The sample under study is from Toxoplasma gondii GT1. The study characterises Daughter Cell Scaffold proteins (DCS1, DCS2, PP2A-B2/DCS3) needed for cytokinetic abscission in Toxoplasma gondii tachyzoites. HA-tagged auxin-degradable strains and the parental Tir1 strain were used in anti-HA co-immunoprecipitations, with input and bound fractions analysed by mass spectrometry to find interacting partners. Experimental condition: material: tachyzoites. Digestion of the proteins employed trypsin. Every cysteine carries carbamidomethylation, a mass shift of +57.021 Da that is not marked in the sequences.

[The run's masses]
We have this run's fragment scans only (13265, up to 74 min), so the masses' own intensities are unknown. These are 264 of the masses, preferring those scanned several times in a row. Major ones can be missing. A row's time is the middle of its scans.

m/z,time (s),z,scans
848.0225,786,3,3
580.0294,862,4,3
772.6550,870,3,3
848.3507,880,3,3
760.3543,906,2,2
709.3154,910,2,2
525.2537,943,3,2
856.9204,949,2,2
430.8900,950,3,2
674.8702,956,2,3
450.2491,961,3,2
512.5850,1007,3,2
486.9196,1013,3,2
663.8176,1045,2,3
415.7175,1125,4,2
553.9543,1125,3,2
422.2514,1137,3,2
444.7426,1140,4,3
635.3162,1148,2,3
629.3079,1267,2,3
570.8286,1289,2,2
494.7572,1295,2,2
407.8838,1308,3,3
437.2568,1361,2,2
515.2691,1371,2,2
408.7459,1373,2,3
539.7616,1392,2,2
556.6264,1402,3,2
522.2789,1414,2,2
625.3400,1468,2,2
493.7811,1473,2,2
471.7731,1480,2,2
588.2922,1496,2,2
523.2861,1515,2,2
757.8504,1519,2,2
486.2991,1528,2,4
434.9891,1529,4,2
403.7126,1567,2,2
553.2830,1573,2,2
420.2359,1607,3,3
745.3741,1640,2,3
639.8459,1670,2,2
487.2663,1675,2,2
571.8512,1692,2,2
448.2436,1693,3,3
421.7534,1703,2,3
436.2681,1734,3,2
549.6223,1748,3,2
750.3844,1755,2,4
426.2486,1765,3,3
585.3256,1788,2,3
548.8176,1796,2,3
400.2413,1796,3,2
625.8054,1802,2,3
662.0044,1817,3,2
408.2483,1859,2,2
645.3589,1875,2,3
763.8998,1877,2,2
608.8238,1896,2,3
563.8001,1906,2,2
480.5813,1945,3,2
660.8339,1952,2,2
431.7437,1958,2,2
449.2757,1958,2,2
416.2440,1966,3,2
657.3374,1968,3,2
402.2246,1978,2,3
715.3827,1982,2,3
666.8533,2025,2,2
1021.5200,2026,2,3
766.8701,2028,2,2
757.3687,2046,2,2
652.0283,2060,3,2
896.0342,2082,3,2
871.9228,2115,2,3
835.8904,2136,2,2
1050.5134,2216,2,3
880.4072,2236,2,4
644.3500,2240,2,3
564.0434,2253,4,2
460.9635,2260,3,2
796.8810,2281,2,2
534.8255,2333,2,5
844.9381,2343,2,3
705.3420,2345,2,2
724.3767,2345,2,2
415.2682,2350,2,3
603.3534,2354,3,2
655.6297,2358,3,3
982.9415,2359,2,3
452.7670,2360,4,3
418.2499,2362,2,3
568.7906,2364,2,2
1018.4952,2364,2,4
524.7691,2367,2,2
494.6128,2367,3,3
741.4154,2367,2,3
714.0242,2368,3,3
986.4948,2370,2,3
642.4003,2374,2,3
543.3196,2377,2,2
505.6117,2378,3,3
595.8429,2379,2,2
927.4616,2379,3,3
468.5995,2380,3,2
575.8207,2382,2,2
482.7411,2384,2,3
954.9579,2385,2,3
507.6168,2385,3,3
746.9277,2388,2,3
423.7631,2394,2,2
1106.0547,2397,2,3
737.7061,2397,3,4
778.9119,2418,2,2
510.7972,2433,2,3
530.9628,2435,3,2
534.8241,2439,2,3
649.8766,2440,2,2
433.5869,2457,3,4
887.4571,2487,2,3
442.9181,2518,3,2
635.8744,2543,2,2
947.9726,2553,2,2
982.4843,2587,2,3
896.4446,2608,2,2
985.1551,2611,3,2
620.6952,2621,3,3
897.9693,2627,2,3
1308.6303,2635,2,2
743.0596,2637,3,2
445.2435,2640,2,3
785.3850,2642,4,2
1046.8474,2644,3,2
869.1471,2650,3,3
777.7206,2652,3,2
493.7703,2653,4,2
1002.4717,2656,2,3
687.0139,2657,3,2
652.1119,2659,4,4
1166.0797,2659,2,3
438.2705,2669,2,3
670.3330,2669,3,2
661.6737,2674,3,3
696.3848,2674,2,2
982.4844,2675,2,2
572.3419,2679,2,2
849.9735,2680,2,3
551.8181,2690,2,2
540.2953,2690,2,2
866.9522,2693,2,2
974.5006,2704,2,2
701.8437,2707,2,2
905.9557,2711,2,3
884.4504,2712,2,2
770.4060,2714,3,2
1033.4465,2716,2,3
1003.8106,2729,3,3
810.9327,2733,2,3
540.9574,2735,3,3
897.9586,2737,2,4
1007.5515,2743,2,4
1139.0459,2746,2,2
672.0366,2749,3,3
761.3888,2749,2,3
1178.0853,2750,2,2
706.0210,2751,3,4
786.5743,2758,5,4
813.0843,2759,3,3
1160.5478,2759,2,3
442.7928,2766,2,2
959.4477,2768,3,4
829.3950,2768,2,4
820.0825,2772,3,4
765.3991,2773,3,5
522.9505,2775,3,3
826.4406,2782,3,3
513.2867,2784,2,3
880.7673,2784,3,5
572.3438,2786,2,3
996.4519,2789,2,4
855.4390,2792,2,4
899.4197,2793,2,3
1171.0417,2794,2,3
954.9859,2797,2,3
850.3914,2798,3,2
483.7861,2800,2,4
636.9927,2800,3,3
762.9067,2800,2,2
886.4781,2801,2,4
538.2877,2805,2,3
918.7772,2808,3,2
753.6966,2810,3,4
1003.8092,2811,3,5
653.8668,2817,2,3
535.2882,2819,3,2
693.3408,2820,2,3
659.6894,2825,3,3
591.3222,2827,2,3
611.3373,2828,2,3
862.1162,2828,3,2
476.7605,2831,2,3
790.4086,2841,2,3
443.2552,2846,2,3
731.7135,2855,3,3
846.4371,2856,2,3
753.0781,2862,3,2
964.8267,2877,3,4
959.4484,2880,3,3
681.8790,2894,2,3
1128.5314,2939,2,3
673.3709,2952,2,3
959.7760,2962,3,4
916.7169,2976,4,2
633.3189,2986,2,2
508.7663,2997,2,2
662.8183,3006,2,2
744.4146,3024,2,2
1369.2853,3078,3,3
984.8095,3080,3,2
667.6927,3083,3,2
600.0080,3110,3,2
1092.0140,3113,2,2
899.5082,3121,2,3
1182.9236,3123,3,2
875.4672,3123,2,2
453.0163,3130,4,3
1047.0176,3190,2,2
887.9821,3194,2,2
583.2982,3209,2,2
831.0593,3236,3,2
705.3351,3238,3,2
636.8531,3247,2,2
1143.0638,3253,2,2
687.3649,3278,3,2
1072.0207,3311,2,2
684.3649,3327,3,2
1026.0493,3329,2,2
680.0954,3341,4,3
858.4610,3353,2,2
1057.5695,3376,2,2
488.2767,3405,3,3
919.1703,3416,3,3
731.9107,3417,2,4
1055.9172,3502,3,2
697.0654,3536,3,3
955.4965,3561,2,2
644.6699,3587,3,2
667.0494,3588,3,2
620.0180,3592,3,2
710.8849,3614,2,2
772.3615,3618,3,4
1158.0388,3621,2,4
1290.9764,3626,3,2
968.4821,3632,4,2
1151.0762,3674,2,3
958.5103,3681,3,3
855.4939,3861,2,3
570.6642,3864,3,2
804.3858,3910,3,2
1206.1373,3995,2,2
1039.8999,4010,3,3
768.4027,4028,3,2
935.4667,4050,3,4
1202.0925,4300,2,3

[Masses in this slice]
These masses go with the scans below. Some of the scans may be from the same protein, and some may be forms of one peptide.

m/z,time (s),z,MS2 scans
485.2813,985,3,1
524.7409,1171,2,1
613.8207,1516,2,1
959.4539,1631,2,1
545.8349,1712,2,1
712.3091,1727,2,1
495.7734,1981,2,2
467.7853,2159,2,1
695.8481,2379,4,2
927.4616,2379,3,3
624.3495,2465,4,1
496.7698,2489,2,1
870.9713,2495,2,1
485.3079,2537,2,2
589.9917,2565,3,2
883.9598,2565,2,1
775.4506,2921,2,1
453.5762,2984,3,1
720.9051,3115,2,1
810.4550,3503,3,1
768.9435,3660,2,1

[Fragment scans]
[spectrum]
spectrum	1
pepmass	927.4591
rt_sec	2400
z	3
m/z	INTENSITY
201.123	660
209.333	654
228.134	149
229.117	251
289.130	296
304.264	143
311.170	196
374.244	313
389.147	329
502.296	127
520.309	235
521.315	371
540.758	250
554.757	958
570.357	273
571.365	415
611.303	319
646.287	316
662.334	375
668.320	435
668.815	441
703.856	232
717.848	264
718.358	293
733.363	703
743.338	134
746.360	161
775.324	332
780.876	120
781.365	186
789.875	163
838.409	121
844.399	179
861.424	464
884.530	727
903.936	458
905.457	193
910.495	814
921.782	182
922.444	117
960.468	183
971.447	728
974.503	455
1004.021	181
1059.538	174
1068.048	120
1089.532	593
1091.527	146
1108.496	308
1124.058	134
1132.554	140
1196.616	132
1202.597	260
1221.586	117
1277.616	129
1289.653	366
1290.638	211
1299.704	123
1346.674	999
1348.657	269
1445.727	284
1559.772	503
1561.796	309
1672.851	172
Sequences that fit: {"DLCKEEPVHINVGSLDLQACQNIK": "99%"}
From: RNA helicase (TGGT1_236650, A0A125YWJ5)
Peak labels:
a2	201.123
int. IN	228.134
b2	229.117
int. CK	289.130
y3	374.244
b3	389.147
y4	502.296
b9++	554.757
b10++	611.303
b5	646.287
y5	662.334
b11++	668.320
b12++	717.848
y6	733.363
b13++	746.360
b6	775.324
b14-H2O++	780.876
b14-NH3++	781.365
b14++	789.875
y7-NH3	844.399
y7	861.424
b16++	903.936
y16++	905.457
parent-NH3+++	921.782
b17++	960.468
b8	971.447
y8	974.503
y19-NH3++	1059.538
y19++	1068.048
y9	1089.532
b9	1108.496
y20-NH3++	1124.058
y20++	1132.554
y21++	1196.616
y10	1202.597
b10	1221.586
y11	1289.653
y12	1346.674
y13	1445.727
y14	1559.772
y15	1672.851

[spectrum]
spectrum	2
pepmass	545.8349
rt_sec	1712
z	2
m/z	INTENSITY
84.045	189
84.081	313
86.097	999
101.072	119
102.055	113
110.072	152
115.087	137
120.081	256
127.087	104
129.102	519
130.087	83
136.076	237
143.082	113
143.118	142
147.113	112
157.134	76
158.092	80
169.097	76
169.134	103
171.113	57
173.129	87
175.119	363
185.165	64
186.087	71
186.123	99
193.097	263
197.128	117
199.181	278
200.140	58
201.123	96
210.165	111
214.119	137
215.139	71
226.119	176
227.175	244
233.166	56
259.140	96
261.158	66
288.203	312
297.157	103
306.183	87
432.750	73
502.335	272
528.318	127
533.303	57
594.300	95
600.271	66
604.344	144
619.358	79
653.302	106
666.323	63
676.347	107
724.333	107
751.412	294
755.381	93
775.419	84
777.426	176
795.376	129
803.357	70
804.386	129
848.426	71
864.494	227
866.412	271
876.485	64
Sequences that fit: {"ILIFAETKR": "99%"}
From: RNA helicase (TGGT1_236650, A0A125YWJ5)
Peak labels:
imm E-H2O	84.045
imm K-NH3	84.081
imm L/I	86.097
imm E	102.055
imm F	120.081
y1-NH3	158.092
y1	175.119
a2	199.181
b2	227.175
y7++	432.750
y4	533.303
y5	604.344
y6	751.412
y7	864.494

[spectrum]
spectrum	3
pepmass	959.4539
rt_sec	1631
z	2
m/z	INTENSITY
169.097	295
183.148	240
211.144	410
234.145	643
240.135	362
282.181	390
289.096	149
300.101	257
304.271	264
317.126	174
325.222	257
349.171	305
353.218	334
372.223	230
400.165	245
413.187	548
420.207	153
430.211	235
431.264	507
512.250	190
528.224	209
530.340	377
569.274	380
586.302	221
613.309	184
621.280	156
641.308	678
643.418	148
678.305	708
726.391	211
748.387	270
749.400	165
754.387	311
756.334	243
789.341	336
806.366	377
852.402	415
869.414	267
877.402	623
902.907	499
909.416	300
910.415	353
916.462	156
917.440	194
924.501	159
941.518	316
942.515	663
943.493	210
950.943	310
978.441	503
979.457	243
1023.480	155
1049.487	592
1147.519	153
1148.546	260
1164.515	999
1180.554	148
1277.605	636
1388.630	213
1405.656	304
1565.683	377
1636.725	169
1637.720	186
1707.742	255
Sequences that fit: {"LPAACQIDATAQGSNADSK": "99%"}
From: Uncharacterized protein (TGGT1_243200, S7USR3)
Peak labels:
int. PA	169.097
a2	183.148
b2	211.144
y2	234.145
int. PAA	240.135
b3	282.181
int. CQ	289.096
a4	325.222
y3	349.171
b4	353.218
int. PAAC	400.165
y4	420.207
int. PAACQ	528.224
a6	613.309
y6	621.280
b6	641.308
y7	678.305
b7	754.387
y8-NH3	789.341
y8	806.366
b8-NH3	852.402
b8	869.414
y9	877.402
y18++	902.907
parent-NH3++	950.943
y10	978.441
y11	1049.487
y12	1164.515
y13	1277.605
y14-NH3	1388.630
y14	1405.656
y15	1565.683
y16	1636.725
y16 M+1	1637.720
y17	1707.742

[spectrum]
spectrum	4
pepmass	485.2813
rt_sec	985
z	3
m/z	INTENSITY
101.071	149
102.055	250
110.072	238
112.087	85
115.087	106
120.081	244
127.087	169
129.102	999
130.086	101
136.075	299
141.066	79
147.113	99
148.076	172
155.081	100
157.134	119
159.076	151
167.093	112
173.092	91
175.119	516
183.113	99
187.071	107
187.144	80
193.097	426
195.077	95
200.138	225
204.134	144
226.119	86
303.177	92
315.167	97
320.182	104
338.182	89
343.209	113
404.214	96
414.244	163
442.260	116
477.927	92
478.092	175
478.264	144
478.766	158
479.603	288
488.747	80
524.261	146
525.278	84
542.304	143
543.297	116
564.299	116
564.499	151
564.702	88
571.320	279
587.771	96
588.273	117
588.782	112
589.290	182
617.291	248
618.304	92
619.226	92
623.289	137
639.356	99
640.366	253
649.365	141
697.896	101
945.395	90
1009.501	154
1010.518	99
Sequences that fit: {"RLVEAASRPAVER": "99%"}
From: Brix domain-containing protein (TGGT1_273840, S7WCI1)
Peak labels:
imm E	102.055
imm R-NH3	112.087
b2-NH3++	127.087
y1	175.119
b8++	442.260
y9++	478.766
parent-NH3+++	479.603
y5	571.320
y12++	649.365
Probably co-isolated: NLSKPGESPQAPAR (3+), giving b3 315.167, y3 343.209, y4 414.244, y5 542.304, y6 639.356, y10 1009.501

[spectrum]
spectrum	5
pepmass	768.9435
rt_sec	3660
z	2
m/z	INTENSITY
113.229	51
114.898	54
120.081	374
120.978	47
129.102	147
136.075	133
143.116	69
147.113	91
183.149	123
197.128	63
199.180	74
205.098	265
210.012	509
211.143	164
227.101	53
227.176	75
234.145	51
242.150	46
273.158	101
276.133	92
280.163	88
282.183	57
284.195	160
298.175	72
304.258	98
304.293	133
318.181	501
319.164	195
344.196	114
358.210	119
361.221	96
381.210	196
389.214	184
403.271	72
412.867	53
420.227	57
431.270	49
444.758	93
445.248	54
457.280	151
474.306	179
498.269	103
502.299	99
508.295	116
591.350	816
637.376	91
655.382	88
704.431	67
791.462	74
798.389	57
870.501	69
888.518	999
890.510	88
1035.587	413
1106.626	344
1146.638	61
Sequences that fit: {"FGLLAFPSLPIFSK": "99%"}
From: DnaJ domain-containing protein (TGGT1_210430, S7VXA8)
Peak labels:
imm F	120.081
y1-H2O	129.102
y1	147.113
int. LP-CO	183.149
int. LL-CO	199.180
b2	205.098
int. LP	211.143
int. LL	227.176
y2	234.145
int. PSL-H2O	280.163
int. GLL	284.195
int. PSL	298.175
b3	318.181
int. PIF	358.210
y3	381.210
a4	403.271
b4	431.270
y8++	444.758
int. FPSL	445.248
a5	474.306
b5	502.299
y5	591.350
int. PSLPIF	655.382
y6	704.431
y7	791.462
y8-H2O	870.501
y8	888.518
y9	1035.587
y10	1106.626

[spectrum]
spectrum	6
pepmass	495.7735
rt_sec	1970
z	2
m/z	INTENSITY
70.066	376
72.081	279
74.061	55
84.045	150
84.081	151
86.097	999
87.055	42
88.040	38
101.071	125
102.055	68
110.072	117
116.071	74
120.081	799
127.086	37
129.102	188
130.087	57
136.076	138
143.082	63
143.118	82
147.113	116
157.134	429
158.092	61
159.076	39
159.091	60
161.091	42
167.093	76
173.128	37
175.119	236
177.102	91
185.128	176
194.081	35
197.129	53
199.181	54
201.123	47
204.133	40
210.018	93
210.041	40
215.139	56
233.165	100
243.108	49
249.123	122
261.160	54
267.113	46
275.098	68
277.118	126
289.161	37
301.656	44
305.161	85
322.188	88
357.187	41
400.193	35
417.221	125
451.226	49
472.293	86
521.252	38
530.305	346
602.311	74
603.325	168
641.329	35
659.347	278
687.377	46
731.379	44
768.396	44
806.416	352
Sequences that fit: {"ALFEIQNR": "99%"}
From: SET domain-containing protein (TGGT1_227390, S7UX38)
Peak labels:
imm E-H2O	84.045
imm L/I	86.097
imm N	87.055
imm Q	101.071
imm E	102.055
imm F	120.081
a2	157.134
y1-NH3	158.092
y1	175.119
b2	185.128
int. LF-CO	233.165
int. QN	243.108
int. FE-CO	249.123
int. LF	261.160
int. FE	277.118
y2	289.161
y3-NH3	400.193
y3	417.221
y4	530.305
y5	659.347
y6	806.416

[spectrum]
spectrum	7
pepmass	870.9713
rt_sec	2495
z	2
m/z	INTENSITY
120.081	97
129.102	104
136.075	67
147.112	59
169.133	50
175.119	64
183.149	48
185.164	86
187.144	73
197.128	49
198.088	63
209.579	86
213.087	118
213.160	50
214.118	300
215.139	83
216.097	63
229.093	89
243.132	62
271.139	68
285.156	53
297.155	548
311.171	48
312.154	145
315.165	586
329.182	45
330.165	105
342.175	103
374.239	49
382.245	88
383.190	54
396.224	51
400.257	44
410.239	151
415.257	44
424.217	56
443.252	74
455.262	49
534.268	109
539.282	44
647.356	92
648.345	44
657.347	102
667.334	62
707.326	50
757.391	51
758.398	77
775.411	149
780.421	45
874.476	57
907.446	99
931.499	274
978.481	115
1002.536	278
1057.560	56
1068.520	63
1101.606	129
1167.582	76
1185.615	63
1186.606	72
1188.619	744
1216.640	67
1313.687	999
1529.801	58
Sequences that fit: {"VNTLPDVAGVQLCGAVK": "99%"}
From: Glycerol-3-phosphate dehydrogenase [NAD(+)] (TGGT1_307570, S7UGS8)
Peak labels:
y1-H2O	129.102
y1	147.112
int. TL-CO	187.144
int. TL-H2O	197.128
int. NT-H2O	198.088
int. PD	213.087
b2	214.118
int. TL	215.139
int. NT	216.097
int. GVQ	285.156
b3-H2O	297.155
int. NTL-H2O	311.171
int. PDV	312.154
b3	315.165
int. NTL	329.182
y4	374.239
int. PDVA	383.190
b4-H2O	410.239
y5	534.268
int. PDVAGV	539.282
y6	647.356
y13-H2O++	648.345
y13++	657.347
y7	775.411
y8	874.476
y9	931.499
y10	1002.536
y11	1101.606
y12	1216.640
y13	1313.687

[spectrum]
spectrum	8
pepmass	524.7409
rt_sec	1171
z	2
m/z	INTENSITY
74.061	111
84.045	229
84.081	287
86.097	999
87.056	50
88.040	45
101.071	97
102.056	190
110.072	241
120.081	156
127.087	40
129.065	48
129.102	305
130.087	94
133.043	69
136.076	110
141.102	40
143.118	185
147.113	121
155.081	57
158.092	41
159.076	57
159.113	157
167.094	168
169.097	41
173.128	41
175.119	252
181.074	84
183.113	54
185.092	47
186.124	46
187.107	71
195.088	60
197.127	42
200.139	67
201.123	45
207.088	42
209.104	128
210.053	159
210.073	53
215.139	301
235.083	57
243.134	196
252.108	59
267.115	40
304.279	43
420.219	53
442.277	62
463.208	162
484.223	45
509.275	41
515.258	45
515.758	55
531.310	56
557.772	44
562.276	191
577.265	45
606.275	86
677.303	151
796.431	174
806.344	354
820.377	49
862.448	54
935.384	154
Sequences that fit: {"IEEDVCAGR": "99%"}
From: Brix domain-containing protein (TGGT1_273840, S7WCI1)
Peak labels:
imm E-H2O	84.045
imm L/I	86.097
imm D	88.040
imm E	102.056
imm C(cam)	133.043
y1-NH3	158.092
y1	175.119
a2	215.139
b2	243.134
y4	463.208
y5	562.276
y6	677.303
y7	806.344
y8	935.384

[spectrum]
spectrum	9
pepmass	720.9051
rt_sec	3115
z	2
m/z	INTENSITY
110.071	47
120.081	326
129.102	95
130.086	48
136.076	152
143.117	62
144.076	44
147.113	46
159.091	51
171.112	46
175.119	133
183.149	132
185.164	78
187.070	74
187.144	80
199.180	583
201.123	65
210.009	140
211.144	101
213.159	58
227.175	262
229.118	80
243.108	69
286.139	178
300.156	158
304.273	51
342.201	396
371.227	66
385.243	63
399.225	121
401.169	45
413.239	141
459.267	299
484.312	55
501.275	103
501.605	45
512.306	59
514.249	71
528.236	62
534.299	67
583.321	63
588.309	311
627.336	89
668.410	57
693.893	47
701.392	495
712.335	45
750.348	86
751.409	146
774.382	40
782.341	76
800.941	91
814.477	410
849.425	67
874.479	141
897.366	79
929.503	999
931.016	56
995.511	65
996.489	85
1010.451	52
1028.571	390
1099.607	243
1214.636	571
Sequences that fit: {"LLDAVDLLEGNIR": "99%"}
From: Uncharacterized protein (TGGT1_243200, S7USR3)
Peak labels:
int. AV-CO	143.117
int. AV	171.112
y1	175.119
int. DA	187.070
a2	199.180
int. LD-CO	201.123
b2	227.175
int. LD	229.118
int. DAV	286.139
int. LDA	300.156
b3	342.201
a4	385.243
y7-NH3++	399.225
int. DAVD	401.169
b4	413.239
y4	459.267
a5	484.312
b5	512.306
y5	588.309
b6	627.336
y6	701.392
y7	814.477
y8	929.503
y9	1028.571
y10	1099.607
y11	1214.636

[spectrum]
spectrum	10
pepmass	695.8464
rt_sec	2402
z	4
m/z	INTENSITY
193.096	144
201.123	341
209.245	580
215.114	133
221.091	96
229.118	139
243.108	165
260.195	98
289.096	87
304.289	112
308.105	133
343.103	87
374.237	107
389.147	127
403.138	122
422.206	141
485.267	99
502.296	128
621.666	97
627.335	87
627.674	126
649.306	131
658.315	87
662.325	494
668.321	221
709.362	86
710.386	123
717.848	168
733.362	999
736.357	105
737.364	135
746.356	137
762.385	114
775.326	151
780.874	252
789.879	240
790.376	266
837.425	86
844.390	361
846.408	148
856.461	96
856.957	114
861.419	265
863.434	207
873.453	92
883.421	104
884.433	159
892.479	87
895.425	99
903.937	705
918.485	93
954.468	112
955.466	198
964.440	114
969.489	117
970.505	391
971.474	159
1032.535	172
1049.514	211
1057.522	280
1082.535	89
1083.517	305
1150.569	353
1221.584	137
Same neutral mass as scan 1, at another charge and at about the same time. Shared peaks include scan 1's b13++, b14++, b16++, y3, y4, y5, y6 and y7.
Sequences that fit: {"DLCKEEPVHINVGSLDLQACQNIK": "99%"}
From: RNA helicase (TGGT1_236650, A0A125YWJ5)
Peak labels:
a2	201.123
int. QN-CO	215.114
b2	229.118
int. QN	243.108
y2	260.195
int. CQ	289.096
y3	374.237
b3	389.147
int. CQN	403.138
y4-NH3	485.267
y4	502.296
y5	662.325
b11++	668.321
b12++	717.848
y6	733.362
b13-H2O++	737.364
b13++	746.356
b6	775.326
b14-H2O++	780.874
b14++	789.879
b14++ M+1	790.376
y7-NH3	844.390
y7	861.419
b16-NH3++	895.425
b16++	903.937
b10	1221.584

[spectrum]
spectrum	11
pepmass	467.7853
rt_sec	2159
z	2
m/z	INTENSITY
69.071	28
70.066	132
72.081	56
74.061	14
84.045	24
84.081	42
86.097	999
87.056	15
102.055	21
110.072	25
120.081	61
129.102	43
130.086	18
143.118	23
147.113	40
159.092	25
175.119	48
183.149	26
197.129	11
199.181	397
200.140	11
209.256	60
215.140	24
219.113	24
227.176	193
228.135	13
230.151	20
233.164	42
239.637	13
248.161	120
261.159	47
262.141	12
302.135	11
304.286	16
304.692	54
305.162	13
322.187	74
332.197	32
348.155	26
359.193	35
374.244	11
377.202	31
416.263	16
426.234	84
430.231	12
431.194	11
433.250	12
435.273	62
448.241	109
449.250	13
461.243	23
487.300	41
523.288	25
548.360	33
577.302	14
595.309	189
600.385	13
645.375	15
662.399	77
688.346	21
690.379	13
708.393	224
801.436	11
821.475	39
Against scan 2, this peptide measures about 156.10 Da lighter. Recurring here: scan 2's b2. Moved by the same mass: that scan's y4 to 377.202 (y3 here), y5 to 448.241 (y4 here), y6 to 595.309 (y5 here), y7 to 708.393 (y6 here).
Sequences that fit: {"ILIFAETK": "99%"}
From: RNA helicase (TGGT1_236650, A0A125YWJ5)
Peak labels:
imm T	74.061
imm E-H2O	84.045
imm K-NH3	84.081
imm L/I	86.097
imm E	102.055
imm F	120.081
y1-H2O	129.102
y1-NH3	130.086
y1	147.113
a2	199.181
int. FA	219.113
b2	227.176
y2-H2O	230.151
int. IF-CO	233.164
y2	248.161
int. IF	261.159
int. AET	302.135
int. IFA	332.197
int. FAE	348.155
y3-H2O	359.193
int. LIF	374.244
y3	377.202
y4-H2O	430.231
y4	448.241
int. IFAE	461.243
y5-H2O	577.302
y5	595.309
y6-H2O	690.379
y6	708.393
y7	821.475

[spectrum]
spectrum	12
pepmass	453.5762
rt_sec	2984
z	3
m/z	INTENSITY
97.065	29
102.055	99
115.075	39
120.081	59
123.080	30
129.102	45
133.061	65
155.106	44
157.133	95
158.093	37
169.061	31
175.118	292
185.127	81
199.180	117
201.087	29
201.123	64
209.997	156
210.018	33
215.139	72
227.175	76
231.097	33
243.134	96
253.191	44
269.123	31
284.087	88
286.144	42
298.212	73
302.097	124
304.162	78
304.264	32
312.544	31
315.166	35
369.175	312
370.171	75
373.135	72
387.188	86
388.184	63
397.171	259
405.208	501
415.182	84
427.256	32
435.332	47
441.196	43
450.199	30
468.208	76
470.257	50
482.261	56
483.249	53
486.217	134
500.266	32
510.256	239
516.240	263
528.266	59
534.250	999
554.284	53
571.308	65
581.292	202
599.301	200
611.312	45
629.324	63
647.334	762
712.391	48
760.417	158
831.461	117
Sequences that fit: {"EGDILALLETER": "99%"}
From: Ribosomal protein RPS28 (TGGT1_209290, S7UIH9)
Peak labels:
a1	102.055
int. LA-CO	157.133
y1-NH3	158.093
b2-H2O	169.061
y1	175.118
int. LA	185.127
int. IL-CO	199.180
int. LE-CO	215.139
int. IL	227.175
int. ET	231.097
int. LE	243.134
b3-H2O	284.087
int. ILA	298.212
b3	302.097
y2	304.162
y5-H2O++	315.166
a4	387.188
y3-NH3	388.184
b4-H2O	397.171
y3	405.208
b4	415.182
int. ALLE	427.256
a5	500.266
b5-H2O	510.256
y4-H2O	516.240
b5	528.266
y4	534.250
a6	571.308
b6-H2O	581.292
b6	599.301
y5-H2O	629.324
y5	647.334
b7	712.391
y6	760.417
y7	831.461

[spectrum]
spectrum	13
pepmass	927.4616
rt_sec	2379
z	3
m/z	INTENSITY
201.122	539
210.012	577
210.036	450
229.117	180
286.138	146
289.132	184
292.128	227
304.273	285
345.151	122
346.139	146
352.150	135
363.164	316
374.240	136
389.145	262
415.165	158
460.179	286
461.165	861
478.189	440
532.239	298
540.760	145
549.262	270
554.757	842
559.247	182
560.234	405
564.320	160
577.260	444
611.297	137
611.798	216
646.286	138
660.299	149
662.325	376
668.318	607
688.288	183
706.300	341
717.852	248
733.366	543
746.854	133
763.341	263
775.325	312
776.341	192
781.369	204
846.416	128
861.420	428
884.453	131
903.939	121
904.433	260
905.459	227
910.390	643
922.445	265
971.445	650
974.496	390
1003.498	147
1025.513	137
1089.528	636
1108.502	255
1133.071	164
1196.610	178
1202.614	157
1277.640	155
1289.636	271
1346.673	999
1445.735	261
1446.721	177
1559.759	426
Same neutral mass as scan 10, in a different charge state and at about the same time. Recurring here: that scan's b6, b11++, b12++, b16++, y3, y5, y6 and y7.
Sequences that fit: {"DLCKEEPVHINVGSLDLQACQNIK": "99%"}
From: RNA helicase (TGGT1_236650, A0A125YWJ5)
Peak labels:
a2	201.122
b2	229.117
int. CK	289.132
y3	374.240
b3	389.145
b9++	554.757
b10++	611.297
b5	646.286
y5	662.325
b11++	668.318
b12++	717.852
y6	733.366
b6	775.325
b14-NH3++	781.369
b15++	846.416
y7	861.420
b16++	903.939
b16++ M+1	904.433
y16++	905.459
b8	971.445
y8	974.496
y9	1089.528
b9	1108.502
y21++	1196.610
y10	1202.614
y11	1289.636
y12	1346.673
y13	1445.735
y14	1559.759

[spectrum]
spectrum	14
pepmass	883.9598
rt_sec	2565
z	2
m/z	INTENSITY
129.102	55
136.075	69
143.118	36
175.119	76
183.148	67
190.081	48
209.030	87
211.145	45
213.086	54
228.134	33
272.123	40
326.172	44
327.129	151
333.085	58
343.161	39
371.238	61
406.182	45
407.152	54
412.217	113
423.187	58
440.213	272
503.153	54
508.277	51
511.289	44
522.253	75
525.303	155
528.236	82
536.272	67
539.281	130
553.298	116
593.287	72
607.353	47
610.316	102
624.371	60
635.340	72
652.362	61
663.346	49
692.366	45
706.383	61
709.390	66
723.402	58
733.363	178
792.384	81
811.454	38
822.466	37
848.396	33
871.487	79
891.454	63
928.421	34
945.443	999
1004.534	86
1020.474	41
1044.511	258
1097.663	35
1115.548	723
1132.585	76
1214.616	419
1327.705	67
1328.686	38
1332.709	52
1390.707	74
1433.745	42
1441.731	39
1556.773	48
Sequences that fit: {"LPDNLVAVPDVVEACR": "99%"}
From: Glycerol-3-phosphate dehydrogenase [NAD(+)] (TGGT1_307570, S7UGS8)
Peak labels:
y1	175.119
a2	183.148
b2	211.145
int. PD	213.086
int. NL	228.134
b3	326.172
int. PDN	327.129
int. DNL	343.161
y3	406.182
a4	412.217
b4-NH3	423.187
b4	440.213
a5	525.303
b5-NH3	536.272
int. PDNLV	539.281
b5	553.298
int. PDNLVA	610.316
a6	624.371
b6-NH3	635.340
b6	652.362
b7-NH3	706.383
b7	723.402
y6	733.363
b8	822.466
y7	848.396
y8-NH3	928.421
y8	945.443
y9	1044.511
y10	1115.548
y11	1214.616
y12	1327.705
y13	1441.731
y14	1556.773

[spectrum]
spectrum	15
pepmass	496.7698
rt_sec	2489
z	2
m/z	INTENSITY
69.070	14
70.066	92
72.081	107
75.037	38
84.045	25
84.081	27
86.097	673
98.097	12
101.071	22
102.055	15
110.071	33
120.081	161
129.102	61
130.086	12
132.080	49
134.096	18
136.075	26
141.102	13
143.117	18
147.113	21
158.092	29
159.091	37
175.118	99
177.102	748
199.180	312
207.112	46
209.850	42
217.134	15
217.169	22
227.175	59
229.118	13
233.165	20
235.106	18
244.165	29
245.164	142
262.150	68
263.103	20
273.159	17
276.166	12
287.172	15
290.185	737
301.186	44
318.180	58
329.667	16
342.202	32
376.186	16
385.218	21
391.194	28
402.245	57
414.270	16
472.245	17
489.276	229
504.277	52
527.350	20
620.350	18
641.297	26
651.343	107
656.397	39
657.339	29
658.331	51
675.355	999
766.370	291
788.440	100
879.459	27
Sequences that fit: {"LIDFLESR": "90%"}
From: RNA helicase (TGGT1_236650, A0A125YWJ5)
Peak labels:
imm E-H2O	84.045
imm L/I	86.097
imm E	102.055
imm F	120.081
y1-NH3	158.092
y1	175.118
a2	199.180
b2	227.175
y2	262.150
b3	342.202
int. IDF	376.186
y3	391.194
y4	504.277
y5	651.343
y6	766.370
y7	879.459

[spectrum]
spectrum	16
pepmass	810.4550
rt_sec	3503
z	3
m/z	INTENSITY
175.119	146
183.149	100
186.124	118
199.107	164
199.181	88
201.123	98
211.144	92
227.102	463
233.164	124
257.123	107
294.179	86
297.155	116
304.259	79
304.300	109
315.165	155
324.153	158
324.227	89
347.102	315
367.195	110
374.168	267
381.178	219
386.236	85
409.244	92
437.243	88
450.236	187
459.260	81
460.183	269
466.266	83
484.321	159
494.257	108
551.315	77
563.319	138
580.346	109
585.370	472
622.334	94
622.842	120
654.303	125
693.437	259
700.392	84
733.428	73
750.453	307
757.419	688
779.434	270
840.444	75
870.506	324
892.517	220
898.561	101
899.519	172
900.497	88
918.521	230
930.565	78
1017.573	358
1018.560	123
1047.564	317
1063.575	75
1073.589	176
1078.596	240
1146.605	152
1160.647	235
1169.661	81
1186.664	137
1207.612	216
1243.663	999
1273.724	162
Sequences that fit: {"QQPLLLGPPEIPEFLGDTPLVR": "99%"}
From: SET domain-containing protein (TGGT1_227390, S7UX38)
Peak labels:
y1	175.119
int. PL-CO	183.149
int. TP	199.107
int. PL	211.144
int. PE	227.102
b2	257.123
int. PPE	324.153
int. PLL	324.227
int. PEF	374.168
int. GPPE	381.178
b4-NH3	450.236
y4	484.321
b5-NH3	563.319
b5	580.346
y5	585.370
y11++	622.334
b6	693.437
y6	700.392
b7-NH3	733.428
b7	750.453
y7	757.419
y15++	840.444
y8	870.506
y9	1017.573
b10	1073.589
y20-NH3++	1078.596
y10	1146.605
b11-NH3	1169.661
b11	1186.664
y11	1243.663

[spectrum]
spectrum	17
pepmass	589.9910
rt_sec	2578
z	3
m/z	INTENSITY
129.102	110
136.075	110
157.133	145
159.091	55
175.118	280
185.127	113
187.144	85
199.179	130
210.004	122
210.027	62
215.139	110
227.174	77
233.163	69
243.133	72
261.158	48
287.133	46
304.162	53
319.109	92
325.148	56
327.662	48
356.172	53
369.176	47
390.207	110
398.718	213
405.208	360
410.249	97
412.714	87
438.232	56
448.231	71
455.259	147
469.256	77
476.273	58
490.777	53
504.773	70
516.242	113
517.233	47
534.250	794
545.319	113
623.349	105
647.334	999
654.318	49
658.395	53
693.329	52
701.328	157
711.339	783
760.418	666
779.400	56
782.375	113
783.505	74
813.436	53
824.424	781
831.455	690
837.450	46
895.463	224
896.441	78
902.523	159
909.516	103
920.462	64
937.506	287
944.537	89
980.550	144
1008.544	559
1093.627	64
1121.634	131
Against scan 12, the neutral mass is about 409.24 Da heavier. Shared peaks include scan 12's y1, y2, y3, y4, y5, y6 and y7. Shifted by that mass: that scan's b3 to 711.339 (b7 here), b4 to 824.424 (b8 here), b5 to 937.506 (b9 here), b6 to 1008.544 (b10 here), b7 to 1121.634 (b11 here).
Sequences that fit: {"GPVREGDILALLETER": "99%"}
From: Ribosomal protein RPS28 (TGGT1_209290, S7UIH9)
Peak labels:
int. LA-CO	157.133
y1	175.118
int. LA	185.127
int. IL-CO	199.179
int. LE-CO	215.139
int. IL	227.174
int. LE	243.133
y2-NH3	287.133
y2	304.162
b7++	356.172
y3	405.208
b4	410.249
b8++	412.714
b9++	469.256
b10++	504.773
y4-H2O	516.242
y4	534.250
y5	647.334
int. PVREGD	654.318
b7-H2O	693.329
b7	711.339
y6	760.418
y7-H2O	813.436
b8	824.424
y7	831.455
a9	909.516
b9	937.506
y8	944.537
a10	980.550
b10	1008.544
a11	1093.627
b11	1121.634

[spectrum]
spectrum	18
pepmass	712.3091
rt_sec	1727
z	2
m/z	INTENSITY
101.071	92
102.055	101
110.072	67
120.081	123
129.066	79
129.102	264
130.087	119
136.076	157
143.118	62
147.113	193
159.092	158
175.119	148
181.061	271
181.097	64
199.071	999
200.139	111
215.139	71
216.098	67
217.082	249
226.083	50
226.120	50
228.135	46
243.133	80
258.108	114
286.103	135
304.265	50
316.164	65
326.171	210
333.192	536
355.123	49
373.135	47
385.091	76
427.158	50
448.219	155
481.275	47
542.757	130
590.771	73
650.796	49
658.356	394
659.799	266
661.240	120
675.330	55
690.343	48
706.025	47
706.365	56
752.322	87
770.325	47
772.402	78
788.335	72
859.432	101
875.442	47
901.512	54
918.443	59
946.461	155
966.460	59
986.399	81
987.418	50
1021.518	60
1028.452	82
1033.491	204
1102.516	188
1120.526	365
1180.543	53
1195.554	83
Sequences that fit: {"TDSSSSPACKNNR": "85%", "none of these": "15%"}
From: ERCC4 domain-containing protein (TGGT1_305310, S7UH30)
Peak labels:
y1	175.119
b2-H2O	199.071
b2	217.082
b3-H2O	286.103
b4-H2O	373.135
y7	859.432
y8	946.461
y9	1033.491
y10-H2O	1102.516
y10	1120.526

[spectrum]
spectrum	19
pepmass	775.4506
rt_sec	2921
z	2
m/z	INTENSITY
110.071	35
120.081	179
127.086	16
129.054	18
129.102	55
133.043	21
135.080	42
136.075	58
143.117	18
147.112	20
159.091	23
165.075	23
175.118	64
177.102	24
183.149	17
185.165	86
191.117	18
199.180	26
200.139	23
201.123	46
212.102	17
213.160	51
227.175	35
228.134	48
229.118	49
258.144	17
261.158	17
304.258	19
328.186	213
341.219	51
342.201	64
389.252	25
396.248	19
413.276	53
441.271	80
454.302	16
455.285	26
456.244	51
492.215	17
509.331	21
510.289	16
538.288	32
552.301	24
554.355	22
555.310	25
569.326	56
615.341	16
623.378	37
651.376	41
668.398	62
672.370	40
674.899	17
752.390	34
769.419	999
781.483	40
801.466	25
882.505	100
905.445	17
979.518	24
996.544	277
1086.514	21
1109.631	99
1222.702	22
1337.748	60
Sequences that fit: {"LVDLLNIPGPEITR": "99%"}
From: Uncharacterized protein (TGGT1_243200, S7USR3)
Peak labels:
y1	175.118
a2	185.165
int. LL-CO	199.180
int. LN-CO	200.139
int. DL-CO	201.123
b2	213.160
int. LL	227.175
int. LN	228.134
int. DL	229.118
b3	328.186
int. LLN	341.219
int. DLL	342.201
y3	389.252
a4	413.276
b4	441.271
int. LLNI	454.302
int. DLLN	456.244
b5	554.355
y5	615.341
b6-NH3	651.376
b6	668.398
y6	672.370
y7-NH3	752.390
y7	769.419
b7	781.483
y8	882.505
y9-NH3	979.518
y9	996.544
y10	1109.631
y11	1222.702
y12	1337.748

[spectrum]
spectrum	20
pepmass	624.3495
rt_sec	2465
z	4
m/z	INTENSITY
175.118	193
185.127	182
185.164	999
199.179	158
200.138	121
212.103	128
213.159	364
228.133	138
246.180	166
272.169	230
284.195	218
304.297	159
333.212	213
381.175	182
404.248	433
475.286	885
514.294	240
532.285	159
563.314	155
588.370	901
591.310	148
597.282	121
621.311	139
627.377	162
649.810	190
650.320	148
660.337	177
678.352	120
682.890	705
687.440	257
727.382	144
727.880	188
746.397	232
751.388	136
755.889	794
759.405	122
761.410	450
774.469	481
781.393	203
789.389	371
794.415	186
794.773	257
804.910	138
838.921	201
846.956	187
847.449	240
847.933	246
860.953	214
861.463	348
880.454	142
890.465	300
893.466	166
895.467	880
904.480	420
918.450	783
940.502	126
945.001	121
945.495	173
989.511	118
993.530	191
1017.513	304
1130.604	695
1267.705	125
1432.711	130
Sequences that fit: {"IVALNPNRDHPPEGPLSVLAASVK": "99%"}
From: Small nuclear ribonucleoprotein Sm D2 (TGGT1_270830, S7V4D5)
Peak labels:
int. AL	185.127
a2	185.164
int. LN-CO	200.138
int. NP	212.103
b2	213.159
int. LN	228.133
y2	246.180
b3	284.195
y3	333.212
int. PPEG	381.175
y4	404.248
y5	475.286
y6	588.370
int. PPEGPL	591.310
y14++	682.890
y7	687.440
b13++	727.382
b13++ M+1	727.880
b14++	755.889
y22+++	761.410
y8	774.469
b16++	860.953
b17-H2O++	895.467
b17++	904.480
b18-H2O++	945.001
b18-NH3++	945.495
b10	1130.604

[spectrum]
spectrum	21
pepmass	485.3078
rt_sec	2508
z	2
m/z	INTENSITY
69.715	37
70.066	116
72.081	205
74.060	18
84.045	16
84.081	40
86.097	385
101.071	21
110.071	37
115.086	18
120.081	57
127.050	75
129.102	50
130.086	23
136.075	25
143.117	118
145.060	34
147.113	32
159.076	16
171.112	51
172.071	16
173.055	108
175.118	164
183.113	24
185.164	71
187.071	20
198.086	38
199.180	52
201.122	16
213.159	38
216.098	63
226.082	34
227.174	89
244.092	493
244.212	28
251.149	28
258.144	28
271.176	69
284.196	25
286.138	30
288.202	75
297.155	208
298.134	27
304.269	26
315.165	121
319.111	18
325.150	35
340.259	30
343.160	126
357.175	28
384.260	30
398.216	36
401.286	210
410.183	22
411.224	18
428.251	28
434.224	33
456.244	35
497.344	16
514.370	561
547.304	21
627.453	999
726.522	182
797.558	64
Sequences that fit: {"GDAVILILR": "99%"}
From: Small nuclear ribonucleoprotein Sm D2 (TGGT1_270830, S7V4D5)
Peak labels:
imm V	72.081
imm L/I	86.097
int. AV-CO	143.117
a2	145.060
int. DA-CO	159.076
int. AV	171.112
b2	173.055
y1	175.118
int. VI-CO	185.164
int. DA	187.071
int. IL-CO	199.180
int. VI	213.159
a3	216.098
b3-H2O	226.082
int. IL	227.174
b3	244.092
y2-NH3	271.176
int. AVI	284.196
int. DAV	286.138
y2	288.202
a4	315.165
b4-H2O	325.150
int. ILI	340.259
b4	343.160
y3-NH3	384.260
y3	401.286
a5	428.251
b5	456.244
y4-NH3	497.344
y4	514.370
y5	627.453
y6	726.522
y7	797.558

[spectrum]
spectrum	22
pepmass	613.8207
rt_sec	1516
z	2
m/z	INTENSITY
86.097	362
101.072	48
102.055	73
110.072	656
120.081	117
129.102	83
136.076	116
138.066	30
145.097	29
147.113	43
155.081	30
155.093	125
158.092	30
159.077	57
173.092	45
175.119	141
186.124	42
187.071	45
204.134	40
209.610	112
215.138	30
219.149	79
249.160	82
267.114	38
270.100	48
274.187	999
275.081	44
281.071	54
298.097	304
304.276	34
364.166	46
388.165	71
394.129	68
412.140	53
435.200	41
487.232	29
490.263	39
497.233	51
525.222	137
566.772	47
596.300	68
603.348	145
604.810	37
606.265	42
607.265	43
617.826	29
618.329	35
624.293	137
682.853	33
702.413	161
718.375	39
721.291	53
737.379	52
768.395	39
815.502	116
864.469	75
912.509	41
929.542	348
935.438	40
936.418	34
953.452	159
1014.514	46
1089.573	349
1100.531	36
Sequences that fit: {"HCNLVLTDVR": "99%"}
From: Small nuclear ribonucleoprotein Sm D2 (TGGT1_270830, S7V4D5)
Peak labels:
imm L/I	86.097
imm H	110.072
y1-NH3	158.092
y1	175.119
int. LT	215.138
a2	270.100
y2	274.187
int. CN	275.081
b2	298.097
int. CNL	388.165
b3-H2O	394.129
b3	412.140
int. CNLV	487.232
y4	490.263
a4	497.233
b4	525.222
a5	596.300
y5	603.348
parent-H2O++	604.810
b5-NH3	607.265
b5	624.293
y6	702.413
b6	737.379
y7	815.502
y8-NH3	912.509
y8	929.542
b8-H2O	935.438
b8-NH3	936.418
b8	953.452
y9	1089.573

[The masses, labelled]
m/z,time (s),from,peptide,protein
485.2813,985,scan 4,RLVEAASRPAVER,Brix domain-containing protein (S7WCI1)
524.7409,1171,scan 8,IEEDVCAGR,Brix domain-containing protein (S7WCI1)
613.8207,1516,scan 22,HCNLVLTDVR,Small nuclear ribonucleoprotein Sm D2 (S7V4D5)
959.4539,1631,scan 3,LPAACQIDATAQGSNADSK,Uncharacterized protein (S7USR3)
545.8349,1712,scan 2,ILIFAETKR,RNA helicase (A0A125YWJ5)
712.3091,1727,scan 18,TDSSSSPACKNNR,ERCC4 domain-containing protein (S7UH30)
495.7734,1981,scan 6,ALFEIQNR,SET domain-containing protein (S7UX38)
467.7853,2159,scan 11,ILIFAETK,RNA helicase (A0A125YWJ5)
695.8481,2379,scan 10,DLCKEEPVHINVGSLDLQACQNIK,RNA helicase (A0A125YWJ5)
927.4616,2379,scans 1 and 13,DLCKEEPVHINVGSLDLQACQNIK,RNA helicase (A0A125YWJ5)
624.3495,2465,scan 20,IVALNPNRDHPPEGPLSVLAASVK,Small nuclear ribonucleoprotein Sm D2 (S7V4D5)
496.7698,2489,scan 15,LIDFLESR,RNA helicase (A0A125YWJ5)
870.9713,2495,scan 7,VNTLPDVAGVQLCGAVK,Glycerol-3-phosphate dehydrogenase [NAD(+)] (S7UGS8)
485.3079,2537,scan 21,GDAVILILR,Small nuclear ribonucleoprotein Sm D2 (S7V4D5)
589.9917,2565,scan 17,GPVREGDILALLETER,Ribosomal protein RPS28 (S7UIH9)
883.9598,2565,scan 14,LPDNLVAVPDVVEACR,Glycerol-3-phosphate dehydrogenase [NAD(+)] (S7UGS8)
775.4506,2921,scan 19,LVDLLNIPGPEITR,Uncharacterized protein (S7USR3)
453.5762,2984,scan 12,EGDILALLETER,Ribosomal protein RPS28 (S7UIH9)
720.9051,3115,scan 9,LLDAVDLLEGNIR,Uncharacterized protein (S7USR3)
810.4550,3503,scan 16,QQPLLLGPPEIPEFLGDTPLVR,SET domain-containing protein (S7UX38)
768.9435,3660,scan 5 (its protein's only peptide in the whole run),FGLLAFPSLPIFSK,DnaJ domain-containing protein (S7VXA8) (rests on one peptide)

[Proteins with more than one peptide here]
- Scans 1, 2, 10, 11, 13 and 15: 4 peptides of RNA helicase (TGGT1_236650, A0A125YWJ5). These scans cover residues 263-270, 327-350 and 378-386 of its 550 residues.
- Scans 3, 9 and 19: 3 peptides of Uncharacterized protein (TGGT1_243200, S7USR3). These scans cover residues 15-33, 278-291 and 352-364 of its 1258 residues.
- Scans 4 and 8: 2 peptides of Brix domain-containing protein (TGGT1_273840, S7WCI1). These scans cover residues 248-260 and 425-433 of its 673 residues.
- Scans 6 and 16: 2 peptides of SET domain-containing protein (TGGT1_227390, S7UX38). These scans cover residues 230-237 and 469-490 of its 1066 residues.
- Scans 7 and 14: 2 peptides of Glycerol-3-phosphate dehydrogenase [NAD(+)] (TGGT1_307570, S7UGS8). These scans cover residues 536-551 and 660-676 of its 846 residues.
- Scans 12 and 17: 2 peptides of Ribosomal protein RPS28 (TGGT1_209290, S7UIH9). These scans cover residues 97-112 of its 118 residues.
- Scans 20, 21 and 22: 3 peptides of Small nuclear ribonucleoprotein Sm D2 (TGGT1_270830, S7V4D5). These scans cover residues 56-79, 104-113 and 144-152 of its 155 residues.